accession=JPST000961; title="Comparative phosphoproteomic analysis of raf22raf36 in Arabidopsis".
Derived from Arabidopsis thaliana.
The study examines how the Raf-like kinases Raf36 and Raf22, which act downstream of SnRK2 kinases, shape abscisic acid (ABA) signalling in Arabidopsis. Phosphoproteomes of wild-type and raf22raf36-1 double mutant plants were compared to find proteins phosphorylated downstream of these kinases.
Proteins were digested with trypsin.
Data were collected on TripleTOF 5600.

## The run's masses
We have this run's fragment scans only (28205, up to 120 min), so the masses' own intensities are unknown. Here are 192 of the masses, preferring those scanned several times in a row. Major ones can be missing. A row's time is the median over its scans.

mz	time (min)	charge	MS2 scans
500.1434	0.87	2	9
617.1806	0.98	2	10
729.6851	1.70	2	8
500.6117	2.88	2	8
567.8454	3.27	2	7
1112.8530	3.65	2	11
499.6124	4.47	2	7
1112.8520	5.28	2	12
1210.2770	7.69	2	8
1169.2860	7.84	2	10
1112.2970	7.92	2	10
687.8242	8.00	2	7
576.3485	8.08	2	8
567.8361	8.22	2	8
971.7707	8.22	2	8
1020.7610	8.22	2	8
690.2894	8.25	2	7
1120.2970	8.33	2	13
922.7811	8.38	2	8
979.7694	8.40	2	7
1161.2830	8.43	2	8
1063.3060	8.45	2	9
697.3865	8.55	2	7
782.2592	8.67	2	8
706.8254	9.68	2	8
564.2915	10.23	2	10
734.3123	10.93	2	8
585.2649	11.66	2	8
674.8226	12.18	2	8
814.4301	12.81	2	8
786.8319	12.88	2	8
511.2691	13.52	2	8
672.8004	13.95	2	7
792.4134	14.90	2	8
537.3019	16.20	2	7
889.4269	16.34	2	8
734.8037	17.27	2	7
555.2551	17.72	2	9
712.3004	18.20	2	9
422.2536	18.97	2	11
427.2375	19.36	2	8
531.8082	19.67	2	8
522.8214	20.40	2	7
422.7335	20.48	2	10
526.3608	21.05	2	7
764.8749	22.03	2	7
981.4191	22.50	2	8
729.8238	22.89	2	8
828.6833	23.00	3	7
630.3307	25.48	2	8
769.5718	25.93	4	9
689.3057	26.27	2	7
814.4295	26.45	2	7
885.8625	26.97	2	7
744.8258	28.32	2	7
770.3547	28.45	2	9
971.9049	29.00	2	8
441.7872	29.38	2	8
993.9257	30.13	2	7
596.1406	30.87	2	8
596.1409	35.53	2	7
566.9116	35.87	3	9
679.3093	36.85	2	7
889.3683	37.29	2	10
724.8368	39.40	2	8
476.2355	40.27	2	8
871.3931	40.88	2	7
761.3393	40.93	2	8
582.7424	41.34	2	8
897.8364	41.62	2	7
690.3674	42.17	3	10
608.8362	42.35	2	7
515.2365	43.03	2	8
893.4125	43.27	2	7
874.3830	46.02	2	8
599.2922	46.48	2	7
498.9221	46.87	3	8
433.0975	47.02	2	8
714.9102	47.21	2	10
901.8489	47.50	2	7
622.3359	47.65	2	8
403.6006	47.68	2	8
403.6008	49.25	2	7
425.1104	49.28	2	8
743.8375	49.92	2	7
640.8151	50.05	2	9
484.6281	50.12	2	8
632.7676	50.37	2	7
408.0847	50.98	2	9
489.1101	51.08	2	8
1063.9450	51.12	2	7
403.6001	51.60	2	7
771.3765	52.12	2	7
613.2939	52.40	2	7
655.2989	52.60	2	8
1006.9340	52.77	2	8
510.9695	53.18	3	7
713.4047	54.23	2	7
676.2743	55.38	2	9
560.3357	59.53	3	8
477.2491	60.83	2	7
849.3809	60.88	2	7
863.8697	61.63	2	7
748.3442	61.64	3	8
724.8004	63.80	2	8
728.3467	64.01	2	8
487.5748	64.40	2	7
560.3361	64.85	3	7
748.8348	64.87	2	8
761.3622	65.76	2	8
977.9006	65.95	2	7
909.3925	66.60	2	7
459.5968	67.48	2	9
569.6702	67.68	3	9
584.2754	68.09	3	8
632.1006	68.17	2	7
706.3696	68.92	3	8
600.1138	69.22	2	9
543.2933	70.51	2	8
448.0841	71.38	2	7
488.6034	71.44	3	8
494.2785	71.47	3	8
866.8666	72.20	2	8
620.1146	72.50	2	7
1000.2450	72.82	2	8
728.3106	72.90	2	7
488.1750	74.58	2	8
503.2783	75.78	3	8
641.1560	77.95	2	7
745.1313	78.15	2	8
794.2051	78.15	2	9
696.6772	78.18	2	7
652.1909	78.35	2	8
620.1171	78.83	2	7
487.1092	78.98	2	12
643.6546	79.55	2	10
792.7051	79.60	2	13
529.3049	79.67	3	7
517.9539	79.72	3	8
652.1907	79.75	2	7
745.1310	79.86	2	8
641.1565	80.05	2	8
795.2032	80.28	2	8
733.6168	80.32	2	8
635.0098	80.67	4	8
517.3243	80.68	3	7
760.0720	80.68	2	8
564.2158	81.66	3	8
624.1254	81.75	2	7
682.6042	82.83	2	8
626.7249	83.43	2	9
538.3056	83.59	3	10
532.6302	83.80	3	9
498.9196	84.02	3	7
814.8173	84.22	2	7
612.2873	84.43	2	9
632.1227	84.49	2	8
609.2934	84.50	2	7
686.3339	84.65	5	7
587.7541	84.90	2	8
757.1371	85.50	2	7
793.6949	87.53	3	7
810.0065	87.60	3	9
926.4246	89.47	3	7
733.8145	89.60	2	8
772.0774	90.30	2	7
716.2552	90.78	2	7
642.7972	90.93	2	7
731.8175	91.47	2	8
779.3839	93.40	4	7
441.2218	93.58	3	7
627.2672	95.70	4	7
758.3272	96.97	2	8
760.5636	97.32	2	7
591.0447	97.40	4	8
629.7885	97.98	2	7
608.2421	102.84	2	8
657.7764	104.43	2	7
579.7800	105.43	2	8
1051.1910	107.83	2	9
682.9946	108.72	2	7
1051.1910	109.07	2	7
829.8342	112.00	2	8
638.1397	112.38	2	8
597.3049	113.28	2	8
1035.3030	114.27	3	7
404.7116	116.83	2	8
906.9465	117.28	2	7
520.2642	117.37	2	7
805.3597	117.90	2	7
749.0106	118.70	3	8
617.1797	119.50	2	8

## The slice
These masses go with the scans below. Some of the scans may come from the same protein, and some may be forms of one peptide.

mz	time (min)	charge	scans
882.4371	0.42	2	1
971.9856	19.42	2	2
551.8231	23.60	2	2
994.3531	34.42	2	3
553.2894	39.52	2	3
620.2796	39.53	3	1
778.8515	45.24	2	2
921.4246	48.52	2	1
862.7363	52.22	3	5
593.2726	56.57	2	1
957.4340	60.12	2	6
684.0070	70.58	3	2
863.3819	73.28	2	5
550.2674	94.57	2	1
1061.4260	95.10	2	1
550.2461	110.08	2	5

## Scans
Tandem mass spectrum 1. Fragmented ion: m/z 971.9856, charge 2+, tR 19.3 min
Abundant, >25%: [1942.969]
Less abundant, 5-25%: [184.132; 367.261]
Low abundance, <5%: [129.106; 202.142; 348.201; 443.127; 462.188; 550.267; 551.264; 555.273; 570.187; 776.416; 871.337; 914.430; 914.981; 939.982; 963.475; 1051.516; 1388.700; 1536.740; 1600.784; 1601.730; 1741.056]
Match: DVKPDQNLQQNLQM[Oxidation]QK - 60%; else another sequence or form - 40%
Source protein: Succinate dehydrogenase assembly factor 4, mitochondrial (Q9FJX4), if the peptide is right
Fragment ions: y4 = 550.267 | b5 = 555.273 | parent-64^2+ = 939.982 | parent-17^2+ = 963.475 | y11 = 1388.700 | y13 = 1600.784 | parent = 1942.969

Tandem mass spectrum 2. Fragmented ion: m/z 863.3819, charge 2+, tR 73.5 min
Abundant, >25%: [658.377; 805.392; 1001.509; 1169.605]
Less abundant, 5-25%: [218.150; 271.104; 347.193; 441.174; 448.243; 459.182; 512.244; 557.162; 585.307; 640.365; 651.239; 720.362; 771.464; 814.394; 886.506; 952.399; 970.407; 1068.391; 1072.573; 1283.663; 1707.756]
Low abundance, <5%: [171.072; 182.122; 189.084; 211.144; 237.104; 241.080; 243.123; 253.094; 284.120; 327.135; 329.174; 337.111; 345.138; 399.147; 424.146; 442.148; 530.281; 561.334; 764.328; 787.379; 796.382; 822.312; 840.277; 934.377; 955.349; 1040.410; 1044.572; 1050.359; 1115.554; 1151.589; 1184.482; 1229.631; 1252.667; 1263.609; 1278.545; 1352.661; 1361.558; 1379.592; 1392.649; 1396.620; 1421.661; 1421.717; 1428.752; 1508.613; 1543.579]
Match: STSS[Phospho]NPADDIPLTEAK - 60%; else STS[Phospho]SNPADDIPLTEAK - 35%
Localization is not certain.
Source protein: Villin-2 (VLN2, O81644)
Fragment ions (first sequence): b2 = 189.084 | internal IP = 211.144 | y2 = 218.150 | b4-98 = 345.138 | y3 = 347.193 | y4 = 448.243 | b5-98 = 459.182 | b5 = 557.162 | y5 = 561.334 | y11^2+ = 585.307 | y6-18 = 640.365 | y6 = 658.377 | y14-98^2+ = 720.362 | y7 = 771.464 | parent-98^2+ = 814.394 | b8 = 840.277 | b10-98 = 970.407 | y9 = 1001.509 | b10-18 = 1050.359 | b10 = 1068.391 | y10 = 1072.573 | y11-18 = 1151.589 | y11 = 1169.605 | b12 = 1278.545 | y12 = 1283.663 | y13-98 = 1352.661 | b13-18 = 1361.558 | b13 = 1379.592 | b14 = 1508.613

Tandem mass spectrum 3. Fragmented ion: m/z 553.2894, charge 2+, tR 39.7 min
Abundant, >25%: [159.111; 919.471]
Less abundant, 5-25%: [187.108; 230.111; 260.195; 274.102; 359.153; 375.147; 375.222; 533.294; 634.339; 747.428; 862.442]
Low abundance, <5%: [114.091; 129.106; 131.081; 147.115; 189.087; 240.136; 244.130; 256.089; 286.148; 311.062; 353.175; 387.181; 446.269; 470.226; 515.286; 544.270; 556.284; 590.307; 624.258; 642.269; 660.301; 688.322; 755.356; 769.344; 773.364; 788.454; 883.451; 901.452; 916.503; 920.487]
Match: SVGDLTSADLK - 99%
Source protein: Phosphoglycerate kinase 1, chloroplastic (PGK1, Q9LD57)
Fragment ions: y1 = 147.115 | a2 = 159.111 | b2 = 187.108 | internal TS = 189.087 | b3 = 244.130 | y2 = 260.195 | internal SAD = 274.102 | b4 = 359.153 | internal TSAD = 375.147 | y3 = 375.222 | y4 = 446.269 | y5-18 = 515.286 | y5 = 533.294 | y6 = 634.339 | y7 = 747.428 | y8 = 862.442 | y9-18 = 901.452 | y9 = 919.471

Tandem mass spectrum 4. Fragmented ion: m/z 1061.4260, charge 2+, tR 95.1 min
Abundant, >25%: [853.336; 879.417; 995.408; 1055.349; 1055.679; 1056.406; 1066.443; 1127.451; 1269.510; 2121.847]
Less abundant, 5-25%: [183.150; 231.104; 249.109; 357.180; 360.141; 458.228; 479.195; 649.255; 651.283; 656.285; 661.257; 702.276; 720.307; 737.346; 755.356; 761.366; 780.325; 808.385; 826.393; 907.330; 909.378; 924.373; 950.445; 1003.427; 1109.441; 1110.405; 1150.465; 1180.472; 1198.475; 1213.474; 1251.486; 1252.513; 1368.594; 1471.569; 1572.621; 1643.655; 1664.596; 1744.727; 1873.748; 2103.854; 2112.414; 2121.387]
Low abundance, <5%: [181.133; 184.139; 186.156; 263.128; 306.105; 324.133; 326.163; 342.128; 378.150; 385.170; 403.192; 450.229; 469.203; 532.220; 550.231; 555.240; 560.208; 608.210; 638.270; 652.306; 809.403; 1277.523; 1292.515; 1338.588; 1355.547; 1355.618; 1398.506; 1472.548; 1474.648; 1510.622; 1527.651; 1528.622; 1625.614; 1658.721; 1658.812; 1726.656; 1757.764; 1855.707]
Match: NIETS[Phospho]EVAAAM[Oxidation]EETATEET - 95%
Source protein: Uncharacterized protein F9D24.20 (ECAP, Q9M2K5)
Fragment ions: y2 = 249.109 | b3 = 357.180 | y3-18 = 360.141 | y3 = 378.150 | b4 = 458.228 | y4 = 479.195 | y5-18 = 532.220 | y5 = 550.231 | y6 = 651.283 | b6-98 = 656.285 | b7-98 = 755.356 | y7 = 780.325 | b8-98 = 826.393 | b7 = 853.336 | b8-17 = 907.330 | y8 = 909.378 | b8 = 924.373 | b9 = 995.408 | y9 = 1056.406 | b10 = 1066.443 | y10-18 = 1109.441 | y10 = 1127.451 | y11-18 = 1180.472 | y11 = 1198.475 | b11 = 1213.474 | y12-18 = 1251.486 | y12 = 1269.510 | y13 = 1368.594 | b13 = 1471.569 | b14-98 = 1474.648 | b14 = 1572.621 | b15-18 = 1625.614 | b15 = 1643.655 | y15 = 1664.596 | b16-18 = 1726.656 | b16 = 1744.727 | b17-18 = 1855.707 | b17 = 1873.748 | parent = 2121.847

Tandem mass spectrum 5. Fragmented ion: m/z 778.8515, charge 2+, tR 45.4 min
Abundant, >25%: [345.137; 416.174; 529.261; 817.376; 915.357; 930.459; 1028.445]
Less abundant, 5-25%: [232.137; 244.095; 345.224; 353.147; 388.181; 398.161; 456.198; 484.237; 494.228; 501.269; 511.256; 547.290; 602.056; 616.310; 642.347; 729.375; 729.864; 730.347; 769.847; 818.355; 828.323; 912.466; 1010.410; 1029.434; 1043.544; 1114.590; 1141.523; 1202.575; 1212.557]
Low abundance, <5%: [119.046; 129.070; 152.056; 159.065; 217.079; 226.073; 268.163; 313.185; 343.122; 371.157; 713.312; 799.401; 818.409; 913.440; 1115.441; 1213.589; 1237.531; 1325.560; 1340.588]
Match: TDQAILSNS[Phospho]SDLGR - 99%
Source protein: Probable protein phosphatase 2C 9 (At1g22280, Q9LME4)
Fragment ions: b2 = 217.079 | y2 = 232.137 | internal QAI = 313.185 | b3 = 345.137 | y3 = 345.224 | a4 = 388.181 | b4-18 = 398.161 | b4 = 416.174 | a5 = 501.269 | b5-18 = 511.256 | b5 = 529.261 | y5 = 547.290 | y6-98 = 616.310 | b6 = 642.347 | b7 = 729.375 | parent-98^2+ = 729.864 | y7-98 = 730.347 | parent-18^2+ = 769.847 | y8-98 = 817.376 | y7 = 828.323 | y8 = 915.357 | y9-98 = 930.459 | b9 = 1010.410 | y9 = 1028.445 | y10-98 = 1043.544 | y11-98 = 1114.590 | y10 = 1141.523 | y11 = 1212.557 | b12 = 1325.560

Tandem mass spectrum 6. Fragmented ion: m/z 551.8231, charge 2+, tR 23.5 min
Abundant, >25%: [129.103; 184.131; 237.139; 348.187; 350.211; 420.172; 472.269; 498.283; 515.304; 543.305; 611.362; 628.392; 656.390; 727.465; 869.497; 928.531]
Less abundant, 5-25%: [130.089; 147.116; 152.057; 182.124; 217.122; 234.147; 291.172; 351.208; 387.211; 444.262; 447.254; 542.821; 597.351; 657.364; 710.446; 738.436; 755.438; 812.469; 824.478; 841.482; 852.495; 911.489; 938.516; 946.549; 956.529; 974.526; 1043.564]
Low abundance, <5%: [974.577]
Match: RPFAAIVGGSK - 99%
Source protein: Phosphoglycerate kinase 1, chloroplastic (PGK1, Q9LD57) (or a close relative)
Fragment ions: y1-18 = 129.103 | y1-17 = 130.089 | y2-17 = 217.122 | y2 = 234.147 | b2-17 = 237.139 | y3 = 291.172 | y4 = 348.187 | y5 = 447.254 | b4 = 472.269 | parent-18^2+ = 542.821 | b5 = 543.305 | a6 = 628.392 | b6 = 656.390 | b7-17 = 738.436 | b8 = 812.469 | b9 = 869.497 | y10-18 = 928.531 | b10-18 = 938.516 | y10 = 946.549 | b10 = 956.529

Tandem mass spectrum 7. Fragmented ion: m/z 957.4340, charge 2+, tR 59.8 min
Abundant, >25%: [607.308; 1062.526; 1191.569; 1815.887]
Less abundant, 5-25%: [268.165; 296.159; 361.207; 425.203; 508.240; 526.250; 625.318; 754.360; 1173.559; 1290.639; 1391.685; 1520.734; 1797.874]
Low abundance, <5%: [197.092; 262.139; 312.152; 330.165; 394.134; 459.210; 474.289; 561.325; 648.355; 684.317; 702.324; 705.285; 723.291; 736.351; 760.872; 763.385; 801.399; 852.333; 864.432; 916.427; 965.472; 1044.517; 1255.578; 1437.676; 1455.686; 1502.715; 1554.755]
Match: AAAVET[Phospho]VEPTTDSSIVDK selected as M+1 - 90%
Source protein: Transketolase-1, chloroplastic (TKL-1, Q8RWV0)
Fragment ions: y2 = 262.139 | y3 = 361.207 | y4 = 474.289 | y5 = 561.325 | y6 = 648.355 | y7 = 763.385 | y15-98^2+ = 801.399 | y8 = 864.432 | y9 = 965.472 | y10-18 = 1044.517 | y10 = 1062.526 | y11-18 = 1173.559 | y11 = 1191.569 | y12 = 1290.639 | y14-98 = 1502.715

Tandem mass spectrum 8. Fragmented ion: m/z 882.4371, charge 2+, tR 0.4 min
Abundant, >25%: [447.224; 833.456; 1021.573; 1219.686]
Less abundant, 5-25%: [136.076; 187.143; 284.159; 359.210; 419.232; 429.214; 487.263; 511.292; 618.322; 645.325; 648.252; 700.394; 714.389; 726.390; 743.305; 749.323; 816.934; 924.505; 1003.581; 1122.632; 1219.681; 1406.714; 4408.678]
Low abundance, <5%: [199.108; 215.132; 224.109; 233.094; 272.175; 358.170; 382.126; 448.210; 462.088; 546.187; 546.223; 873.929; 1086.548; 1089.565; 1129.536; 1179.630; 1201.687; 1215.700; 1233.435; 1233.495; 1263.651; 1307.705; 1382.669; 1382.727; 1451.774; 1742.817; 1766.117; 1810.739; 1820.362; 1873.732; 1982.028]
Match: TLS[Phospho]YPTPPLNLQSPR - 95%
Source protein: Enhancer of mRNA-decapping protein 4 (VCS, Q9LTT8)
Fragment ions: immonium Y = 136.076 | a2 = 187.143 | internal PT = 199.108 | y2 = 272.175 | b3-98 = 284.159 | y3 = 359.210 | b4-98 = 447.224 | y4 = 487.263 | y9^2+ = 511.292 | b6-98 = 645.325 | y6 = 714.389 | y13-98^2+ = 726.390 | b6 = 743.305 | parent-98^2+ = 833.456 | parent-17^2+ = 873.929 | y9-18 = 1003.581 | y9 = 1021.573 | y10 = 1122.632 | b11-98 = 1179.630 | y11-18 = 1201.687 | y11 = 1219.681 | b12-98 = 1307.705 | y12 = 1382.727 | y13-98 = 1451.774

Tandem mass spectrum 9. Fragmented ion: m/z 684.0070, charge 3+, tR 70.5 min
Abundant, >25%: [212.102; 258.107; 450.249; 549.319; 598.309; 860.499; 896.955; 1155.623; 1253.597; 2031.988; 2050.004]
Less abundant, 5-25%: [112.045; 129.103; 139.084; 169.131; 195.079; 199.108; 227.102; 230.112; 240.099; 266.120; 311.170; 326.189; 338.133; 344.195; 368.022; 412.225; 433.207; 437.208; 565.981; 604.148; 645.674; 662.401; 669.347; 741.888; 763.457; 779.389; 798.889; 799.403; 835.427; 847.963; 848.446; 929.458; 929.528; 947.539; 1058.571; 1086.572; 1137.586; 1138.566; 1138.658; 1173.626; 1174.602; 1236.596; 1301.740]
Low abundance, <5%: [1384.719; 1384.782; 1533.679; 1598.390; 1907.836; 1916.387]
Match: QEPVNTKPES[Phospho]PTLVFQR - 98%
Source protein: Transcription factor TCP10 (TCP10, O82277)
Fragment ions: internal PT = 199.108 | internal EP = 227.102 | a2 = 230.112 | b2-18 = 240.099 | b2 = 258.107 | internal PVN = 311.170 | b3-17 = 338.133 | internal NTK = 344.195 | b4-17 = 437.208 | y3 = 450.249 | y4 = 549.319 | y15^3+ = 598.309 | y5 = 662.401 | y6 = 763.457 | y13^2+ = 798.889 | y15-98^2+ = 847.963 | y7 = 860.499 | y15^2+ = 896.955 | b16-18^2+ = 929.458 | y8-98 = 929.528 | y9-98 = 1058.571 | y10-98 = 1155.623 | y10 = 1253.597 | y12-98 = 1384.782 | parent = 2050.004

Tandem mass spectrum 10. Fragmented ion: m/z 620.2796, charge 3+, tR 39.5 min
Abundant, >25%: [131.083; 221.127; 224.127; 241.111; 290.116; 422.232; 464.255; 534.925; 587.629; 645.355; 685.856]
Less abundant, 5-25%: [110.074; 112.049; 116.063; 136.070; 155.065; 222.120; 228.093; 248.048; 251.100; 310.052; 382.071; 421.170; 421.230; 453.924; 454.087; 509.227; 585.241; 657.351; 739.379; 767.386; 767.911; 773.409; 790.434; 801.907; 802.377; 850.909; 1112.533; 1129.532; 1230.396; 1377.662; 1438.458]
Match: SAS[Phospho]YGALSDHQFSRPR - 65%; else S[Phospho]ASYGALSDHQFSRPR - 25%
Localization is not certain.
Source protein: Methylenetetrahydrofolate reductase (NADH) 2 (MTHFR2, O80585)
Fragment ions (first sequence): immonium H = 110.074 | a2 = 131.083 | y7^2+ = 464.255 | parent-98^3+ = 587.629 | y5-17 = 645.355 | y11^2+ = 657.351 | y12^2+ = 685.856 | y13^2+ = 767.386 | y6-17 = 773.409 | y6 = 790.434 | y14-98^2+ = 801.907 | y9-17 = 1112.533 | y9 = 1129.532

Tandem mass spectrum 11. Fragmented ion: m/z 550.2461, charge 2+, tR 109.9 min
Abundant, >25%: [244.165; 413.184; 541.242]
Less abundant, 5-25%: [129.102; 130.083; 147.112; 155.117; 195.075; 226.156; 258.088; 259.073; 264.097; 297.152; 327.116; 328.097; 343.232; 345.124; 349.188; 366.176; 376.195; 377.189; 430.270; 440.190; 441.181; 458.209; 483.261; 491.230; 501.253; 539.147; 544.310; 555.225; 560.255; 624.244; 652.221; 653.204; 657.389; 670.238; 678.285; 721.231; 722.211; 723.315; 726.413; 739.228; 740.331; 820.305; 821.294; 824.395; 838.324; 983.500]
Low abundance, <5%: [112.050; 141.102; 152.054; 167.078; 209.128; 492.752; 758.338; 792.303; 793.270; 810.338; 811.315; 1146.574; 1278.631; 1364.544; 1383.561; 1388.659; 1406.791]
Match: QM[Oxidation]S[Phospho]INSVPK - 99%
Source protein: Serine/threonine-protein phosphatase BSL2 (BSL2, Q9SJF0) (or a close relative)
Fragment ions: y1-18 = 129.102 | y1 = 147.112 | y2-18 = 226.156 | y2 = 244.165 | b2-18 = 258.088 | b2-17 = 259.073 | y3 = 343.232 | b3-98 = 345.124 | y4 = 430.270 | b4-98 = 458.209 | parent-98^2+ = 501.253 | b4-17 = 539.147 | parent-18^2+ = 541.242 | y5 = 544.310 | b5-18 = 652.221 | b5-17 = 653.204 | y6 = 657.389 | b5 = 670.238 | y7-98 = 726.413 | b7-98 = 758.338 | y7 = 824.395 | b7-18 = 838.324

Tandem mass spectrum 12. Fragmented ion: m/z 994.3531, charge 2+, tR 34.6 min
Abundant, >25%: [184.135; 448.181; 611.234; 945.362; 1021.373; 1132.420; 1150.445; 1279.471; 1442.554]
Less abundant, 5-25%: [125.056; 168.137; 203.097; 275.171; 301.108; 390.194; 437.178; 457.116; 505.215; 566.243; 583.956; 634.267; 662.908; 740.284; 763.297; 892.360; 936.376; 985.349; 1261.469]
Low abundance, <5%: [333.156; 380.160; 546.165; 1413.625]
Match: SSGS[Phospho]FYEEEEEEDDGAK - 40%; else S[Phospho]SGSFYEEEEEEDDGAK - 35%; else SS[Phospho]GSFYEEEEEEDDGAK - 25%
Localization is not certain.
Source protein: Protein phosphatase inhibitor 2 (I-2, Q9LTK0)
Fragment ions (first sequence): y3 = 275.171 | b4-98 = 301.108 | y4 = 390.194 | b5-98 = 448.181 | b5 = 546.165 | y6 = 634.267 | b7-98 = 740.284 | y7 = 763.297 | y8 = 892.360 | parent-98^2+ = 945.362 | parent-18^2+ = 985.349 | y10-18 = 1132.420 | y10 = 1150.445 | y11-18 = 1261.469 | y11 = 1279.471 | y12 = 1442.554

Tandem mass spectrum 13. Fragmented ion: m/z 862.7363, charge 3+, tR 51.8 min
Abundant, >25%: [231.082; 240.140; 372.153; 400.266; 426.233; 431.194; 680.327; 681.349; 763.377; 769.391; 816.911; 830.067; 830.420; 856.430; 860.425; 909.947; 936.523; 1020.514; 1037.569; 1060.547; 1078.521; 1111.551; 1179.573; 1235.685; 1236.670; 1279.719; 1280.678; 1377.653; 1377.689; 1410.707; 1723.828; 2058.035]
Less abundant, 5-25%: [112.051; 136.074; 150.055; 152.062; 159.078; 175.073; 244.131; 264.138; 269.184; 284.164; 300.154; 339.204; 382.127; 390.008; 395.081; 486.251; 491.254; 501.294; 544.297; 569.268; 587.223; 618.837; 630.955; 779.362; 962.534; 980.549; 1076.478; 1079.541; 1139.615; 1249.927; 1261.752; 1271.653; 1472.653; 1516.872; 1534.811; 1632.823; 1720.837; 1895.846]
Match: S[Phospho]LTM[Oxidation]PAAVSPGTPTTPTTPTT[Phospho]PRK - 50%; else S[Phospho]LTM[Oxidation]PAAVSPGTPTTPTT[Phospho]PTTPRK - 20%; else SLT[Phospho]M[Oxidation]PAAVSPGTPTTPTTPTT[Phospho]PRK - 5%; else another sequence or form - 25%
Localization is not certain.
Source protein: Dormancy-associated protein 1 (DRM1, B9DGG8), if the peptide is right
Fragment ions (first sequence): internal GT = 159.078 | b3-98 = 284.164 | internal TPT = 300.154 | internal PAAV = 339.204 | y3 = 400.266 | internal PAAVS = 426.233 | b4-98 = 431.194 | y12-18^2+ = 680.327 | b8-98 = 769.391 | y15^2+ = 816.911 | parent-98^3+ = 830.067 | b9-98 = 856.430 | y16^2+ = 860.425 | y17^2+ = 909.947 | y9-98 = 980.549 | y20-18^2+ = 1020.514 | y9 = 1078.521 | b12-98 = 1111.551 | y10 = 1179.573 | y12-98 = 1279.719 | y12 = 1377.689 | b15-98 = 1410.707 | y15-98 = 1534.811 | y15 = 1632.823 | y20 = 2058.035

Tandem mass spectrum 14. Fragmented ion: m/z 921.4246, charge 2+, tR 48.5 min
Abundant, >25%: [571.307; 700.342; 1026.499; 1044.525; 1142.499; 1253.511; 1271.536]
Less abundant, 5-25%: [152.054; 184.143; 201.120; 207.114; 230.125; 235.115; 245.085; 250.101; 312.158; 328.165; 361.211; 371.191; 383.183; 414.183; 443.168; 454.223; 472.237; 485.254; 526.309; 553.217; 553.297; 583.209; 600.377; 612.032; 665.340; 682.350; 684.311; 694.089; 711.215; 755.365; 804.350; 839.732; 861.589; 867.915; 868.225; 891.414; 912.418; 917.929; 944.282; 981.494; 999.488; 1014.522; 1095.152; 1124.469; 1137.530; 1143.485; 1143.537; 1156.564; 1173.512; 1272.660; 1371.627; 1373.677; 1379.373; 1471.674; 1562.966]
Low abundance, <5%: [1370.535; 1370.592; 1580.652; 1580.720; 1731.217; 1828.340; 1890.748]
Match: AAVETVEPTTDS[Phospho]SIVDK - 40%; else AAVETVEPTTDSS[Phospho]IVDK - 35%; else AAVETVEPTT[Phospho]DSSIVDK - 10%; else another sequence or form - 15%
Localization is not certain.
Source protein: Transketolase-1, chloroplastic (TKL-1, Q8RWV0)
Fragment ions (first sequence): y3 = 361.211 | b4 = 371.191 | b5-18 = 454.223 | b5 = 472.237 | b6-18 = 553.297 | b6 = 571.307 | b7-18 = 682.350 | b7 = 700.342 | parent-18^2+ = 912.418 | b10-18 = 981.494 | b10 = 999.488 | y10-98 = 1044.525 | y10-18 = 1124.469 | y10 = 1142.499 | y11-18 = 1253.511 | y11 = 1271.536 | y12 = 1370.592 | y13-98 = 1373.677 | y13 = 1471.674 | b15 = 1580.720

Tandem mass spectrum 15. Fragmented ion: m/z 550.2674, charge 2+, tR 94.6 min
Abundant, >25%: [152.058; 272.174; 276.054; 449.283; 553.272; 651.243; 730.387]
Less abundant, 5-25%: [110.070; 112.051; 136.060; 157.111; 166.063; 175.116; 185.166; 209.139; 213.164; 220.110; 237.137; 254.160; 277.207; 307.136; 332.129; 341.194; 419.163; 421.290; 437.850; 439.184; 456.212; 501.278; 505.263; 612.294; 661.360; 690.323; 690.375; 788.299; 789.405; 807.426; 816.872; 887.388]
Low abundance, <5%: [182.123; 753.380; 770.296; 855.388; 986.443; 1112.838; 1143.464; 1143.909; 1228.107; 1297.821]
Match: IVVHPDS[Phospho]PR - 99%
Source protein: ATP-dependent 6-phosphofructokinase 1 (PFK1, Q9M0F9)
Fragment ions: immonium H = 110.070 | y1 = 175.116 | a2 = 185.166 | y2-18 = 254.160 | y2 = 272.174 | y3-98 = 341.194 | a4 = 421.290 | b4 = 449.283 | y4-98 = 456.212 | parent-98^2+ = 501.278 | y5-98 = 553.272 | y5 = 651.243 | b6 = 661.360 | y6-98 = 690.323 | b7-98 = 730.387 | y6-18 = 770.296 | y6 = 788.299 | y7-98 = 789.405 | y7 = 887.388 | y8 = 986.443

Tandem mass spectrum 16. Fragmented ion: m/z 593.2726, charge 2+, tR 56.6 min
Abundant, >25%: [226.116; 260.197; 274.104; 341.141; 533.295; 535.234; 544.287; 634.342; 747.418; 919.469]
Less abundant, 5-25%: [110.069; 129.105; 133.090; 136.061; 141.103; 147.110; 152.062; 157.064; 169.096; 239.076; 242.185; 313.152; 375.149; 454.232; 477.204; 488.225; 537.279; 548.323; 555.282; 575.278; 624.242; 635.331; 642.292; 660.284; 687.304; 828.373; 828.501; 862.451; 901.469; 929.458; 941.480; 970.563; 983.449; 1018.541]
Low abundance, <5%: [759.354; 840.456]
Compared with scan 3, this peptide measures about 79.97 Da heavier. The peaks in common include scan 3's y1, y2, y5, y6, y7, y8 and y9.
Match: S[Phospho]VGDLTSADLK - 99%
Source protein: Phosphoglycerate kinase 1, chloroplastic (PGK1, Q9LD57)
Fragment ions: y1 = 147.110 | b2-98 = 169.096 | b3-98 = 226.116 | a2 = 239.076 | y2-18 = 242.185 | y2 = 260.197 | internal SAD = 274.104 | b4-98 = 341.141 | internal TSAD = 375.149 | b5-98 = 454.232 | y5 = 533.295 | parent-98^2+ = 544.287 | b6-98 = 555.282 | y6 = 634.342 | y7 = 747.418 | b9-98 = 828.373 | y8 = 862.451 | y9-18 = 901.469 | y9 = 919.469 | y10 = 1018.541

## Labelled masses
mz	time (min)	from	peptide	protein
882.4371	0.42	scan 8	TLS[Phospho]YPTPPLNLQSPR	VCS
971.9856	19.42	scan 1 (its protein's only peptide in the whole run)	DVKPDQNLQQNLQM[Oxidation]QK (uncertain)	Succinate dehydrogenase assembly factor 4, mitochondrial (Q9FJX4), if the peptide is right (rests on one peptide)
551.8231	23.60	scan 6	RPFAAIVGGSK	PGK1 (or a close relative)
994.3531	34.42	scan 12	SSGS[Phospho]FYEEEEEEDDGAK (site uncertain)	I-2
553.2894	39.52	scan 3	SVGDLTSADLK	PGK1
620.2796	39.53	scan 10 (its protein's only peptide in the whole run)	SAS[Phospho]YGALSDHQFSRPR (site uncertain)	MTHFR2 (rests on one peptide)
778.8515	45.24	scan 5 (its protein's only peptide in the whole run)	TDQAILSNS[Phospho]SDLGR	At1g22280 (rests on one peptide)
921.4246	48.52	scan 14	AAVETVEPTTDS[Phospho]SIVDK (site uncertain)	TKL-1
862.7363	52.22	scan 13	S[Phospho]LTM[Oxidation]PAAVSPGTPTTPTTPTT[Phospho]PRK (only a guess)	DRM1, if the peptide is right
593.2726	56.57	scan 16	S[Phospho]VGDLTSADLK	PGK1
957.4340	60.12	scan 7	AAAVET[Phospho]VEPTTDSSIVDK selected as M+1	TKL-1
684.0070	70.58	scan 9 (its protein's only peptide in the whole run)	QEPVNTKPES[Phospho]PTLVFQR	TCP10 (rests on one peptide)
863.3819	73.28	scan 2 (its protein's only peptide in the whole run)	STSS[Phospho]NPADDIPLTEAK (site uncertain)	VLN2 (rests on one peptide)
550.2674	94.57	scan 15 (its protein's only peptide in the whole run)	IVVHPDS[Phospho]PR	PFK1 (rests on one peptide)
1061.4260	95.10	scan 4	NIETS[Phospho]EVAAAM[Oxidation]EETATEET	ECAP
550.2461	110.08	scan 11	QM[Oxidation]S[Phospho]INSVPK	BSL2 (or a close relative)

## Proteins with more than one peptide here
- Scans 3, 6 and 16: 2 peptides of Phosphoglycerate kinase 1, chloroplastic (PGK1, Q9LD57). These scans cover residues 81-91 and 267-277 of its 481 residues. 1 of the peptides could also come from a close relative.
- Scans 7 and 14: 2 peptides of Transketolase-1, chloroplastic (TKL-1, Q8RWV0). These scans cover residues 66-83 of its 741 residues.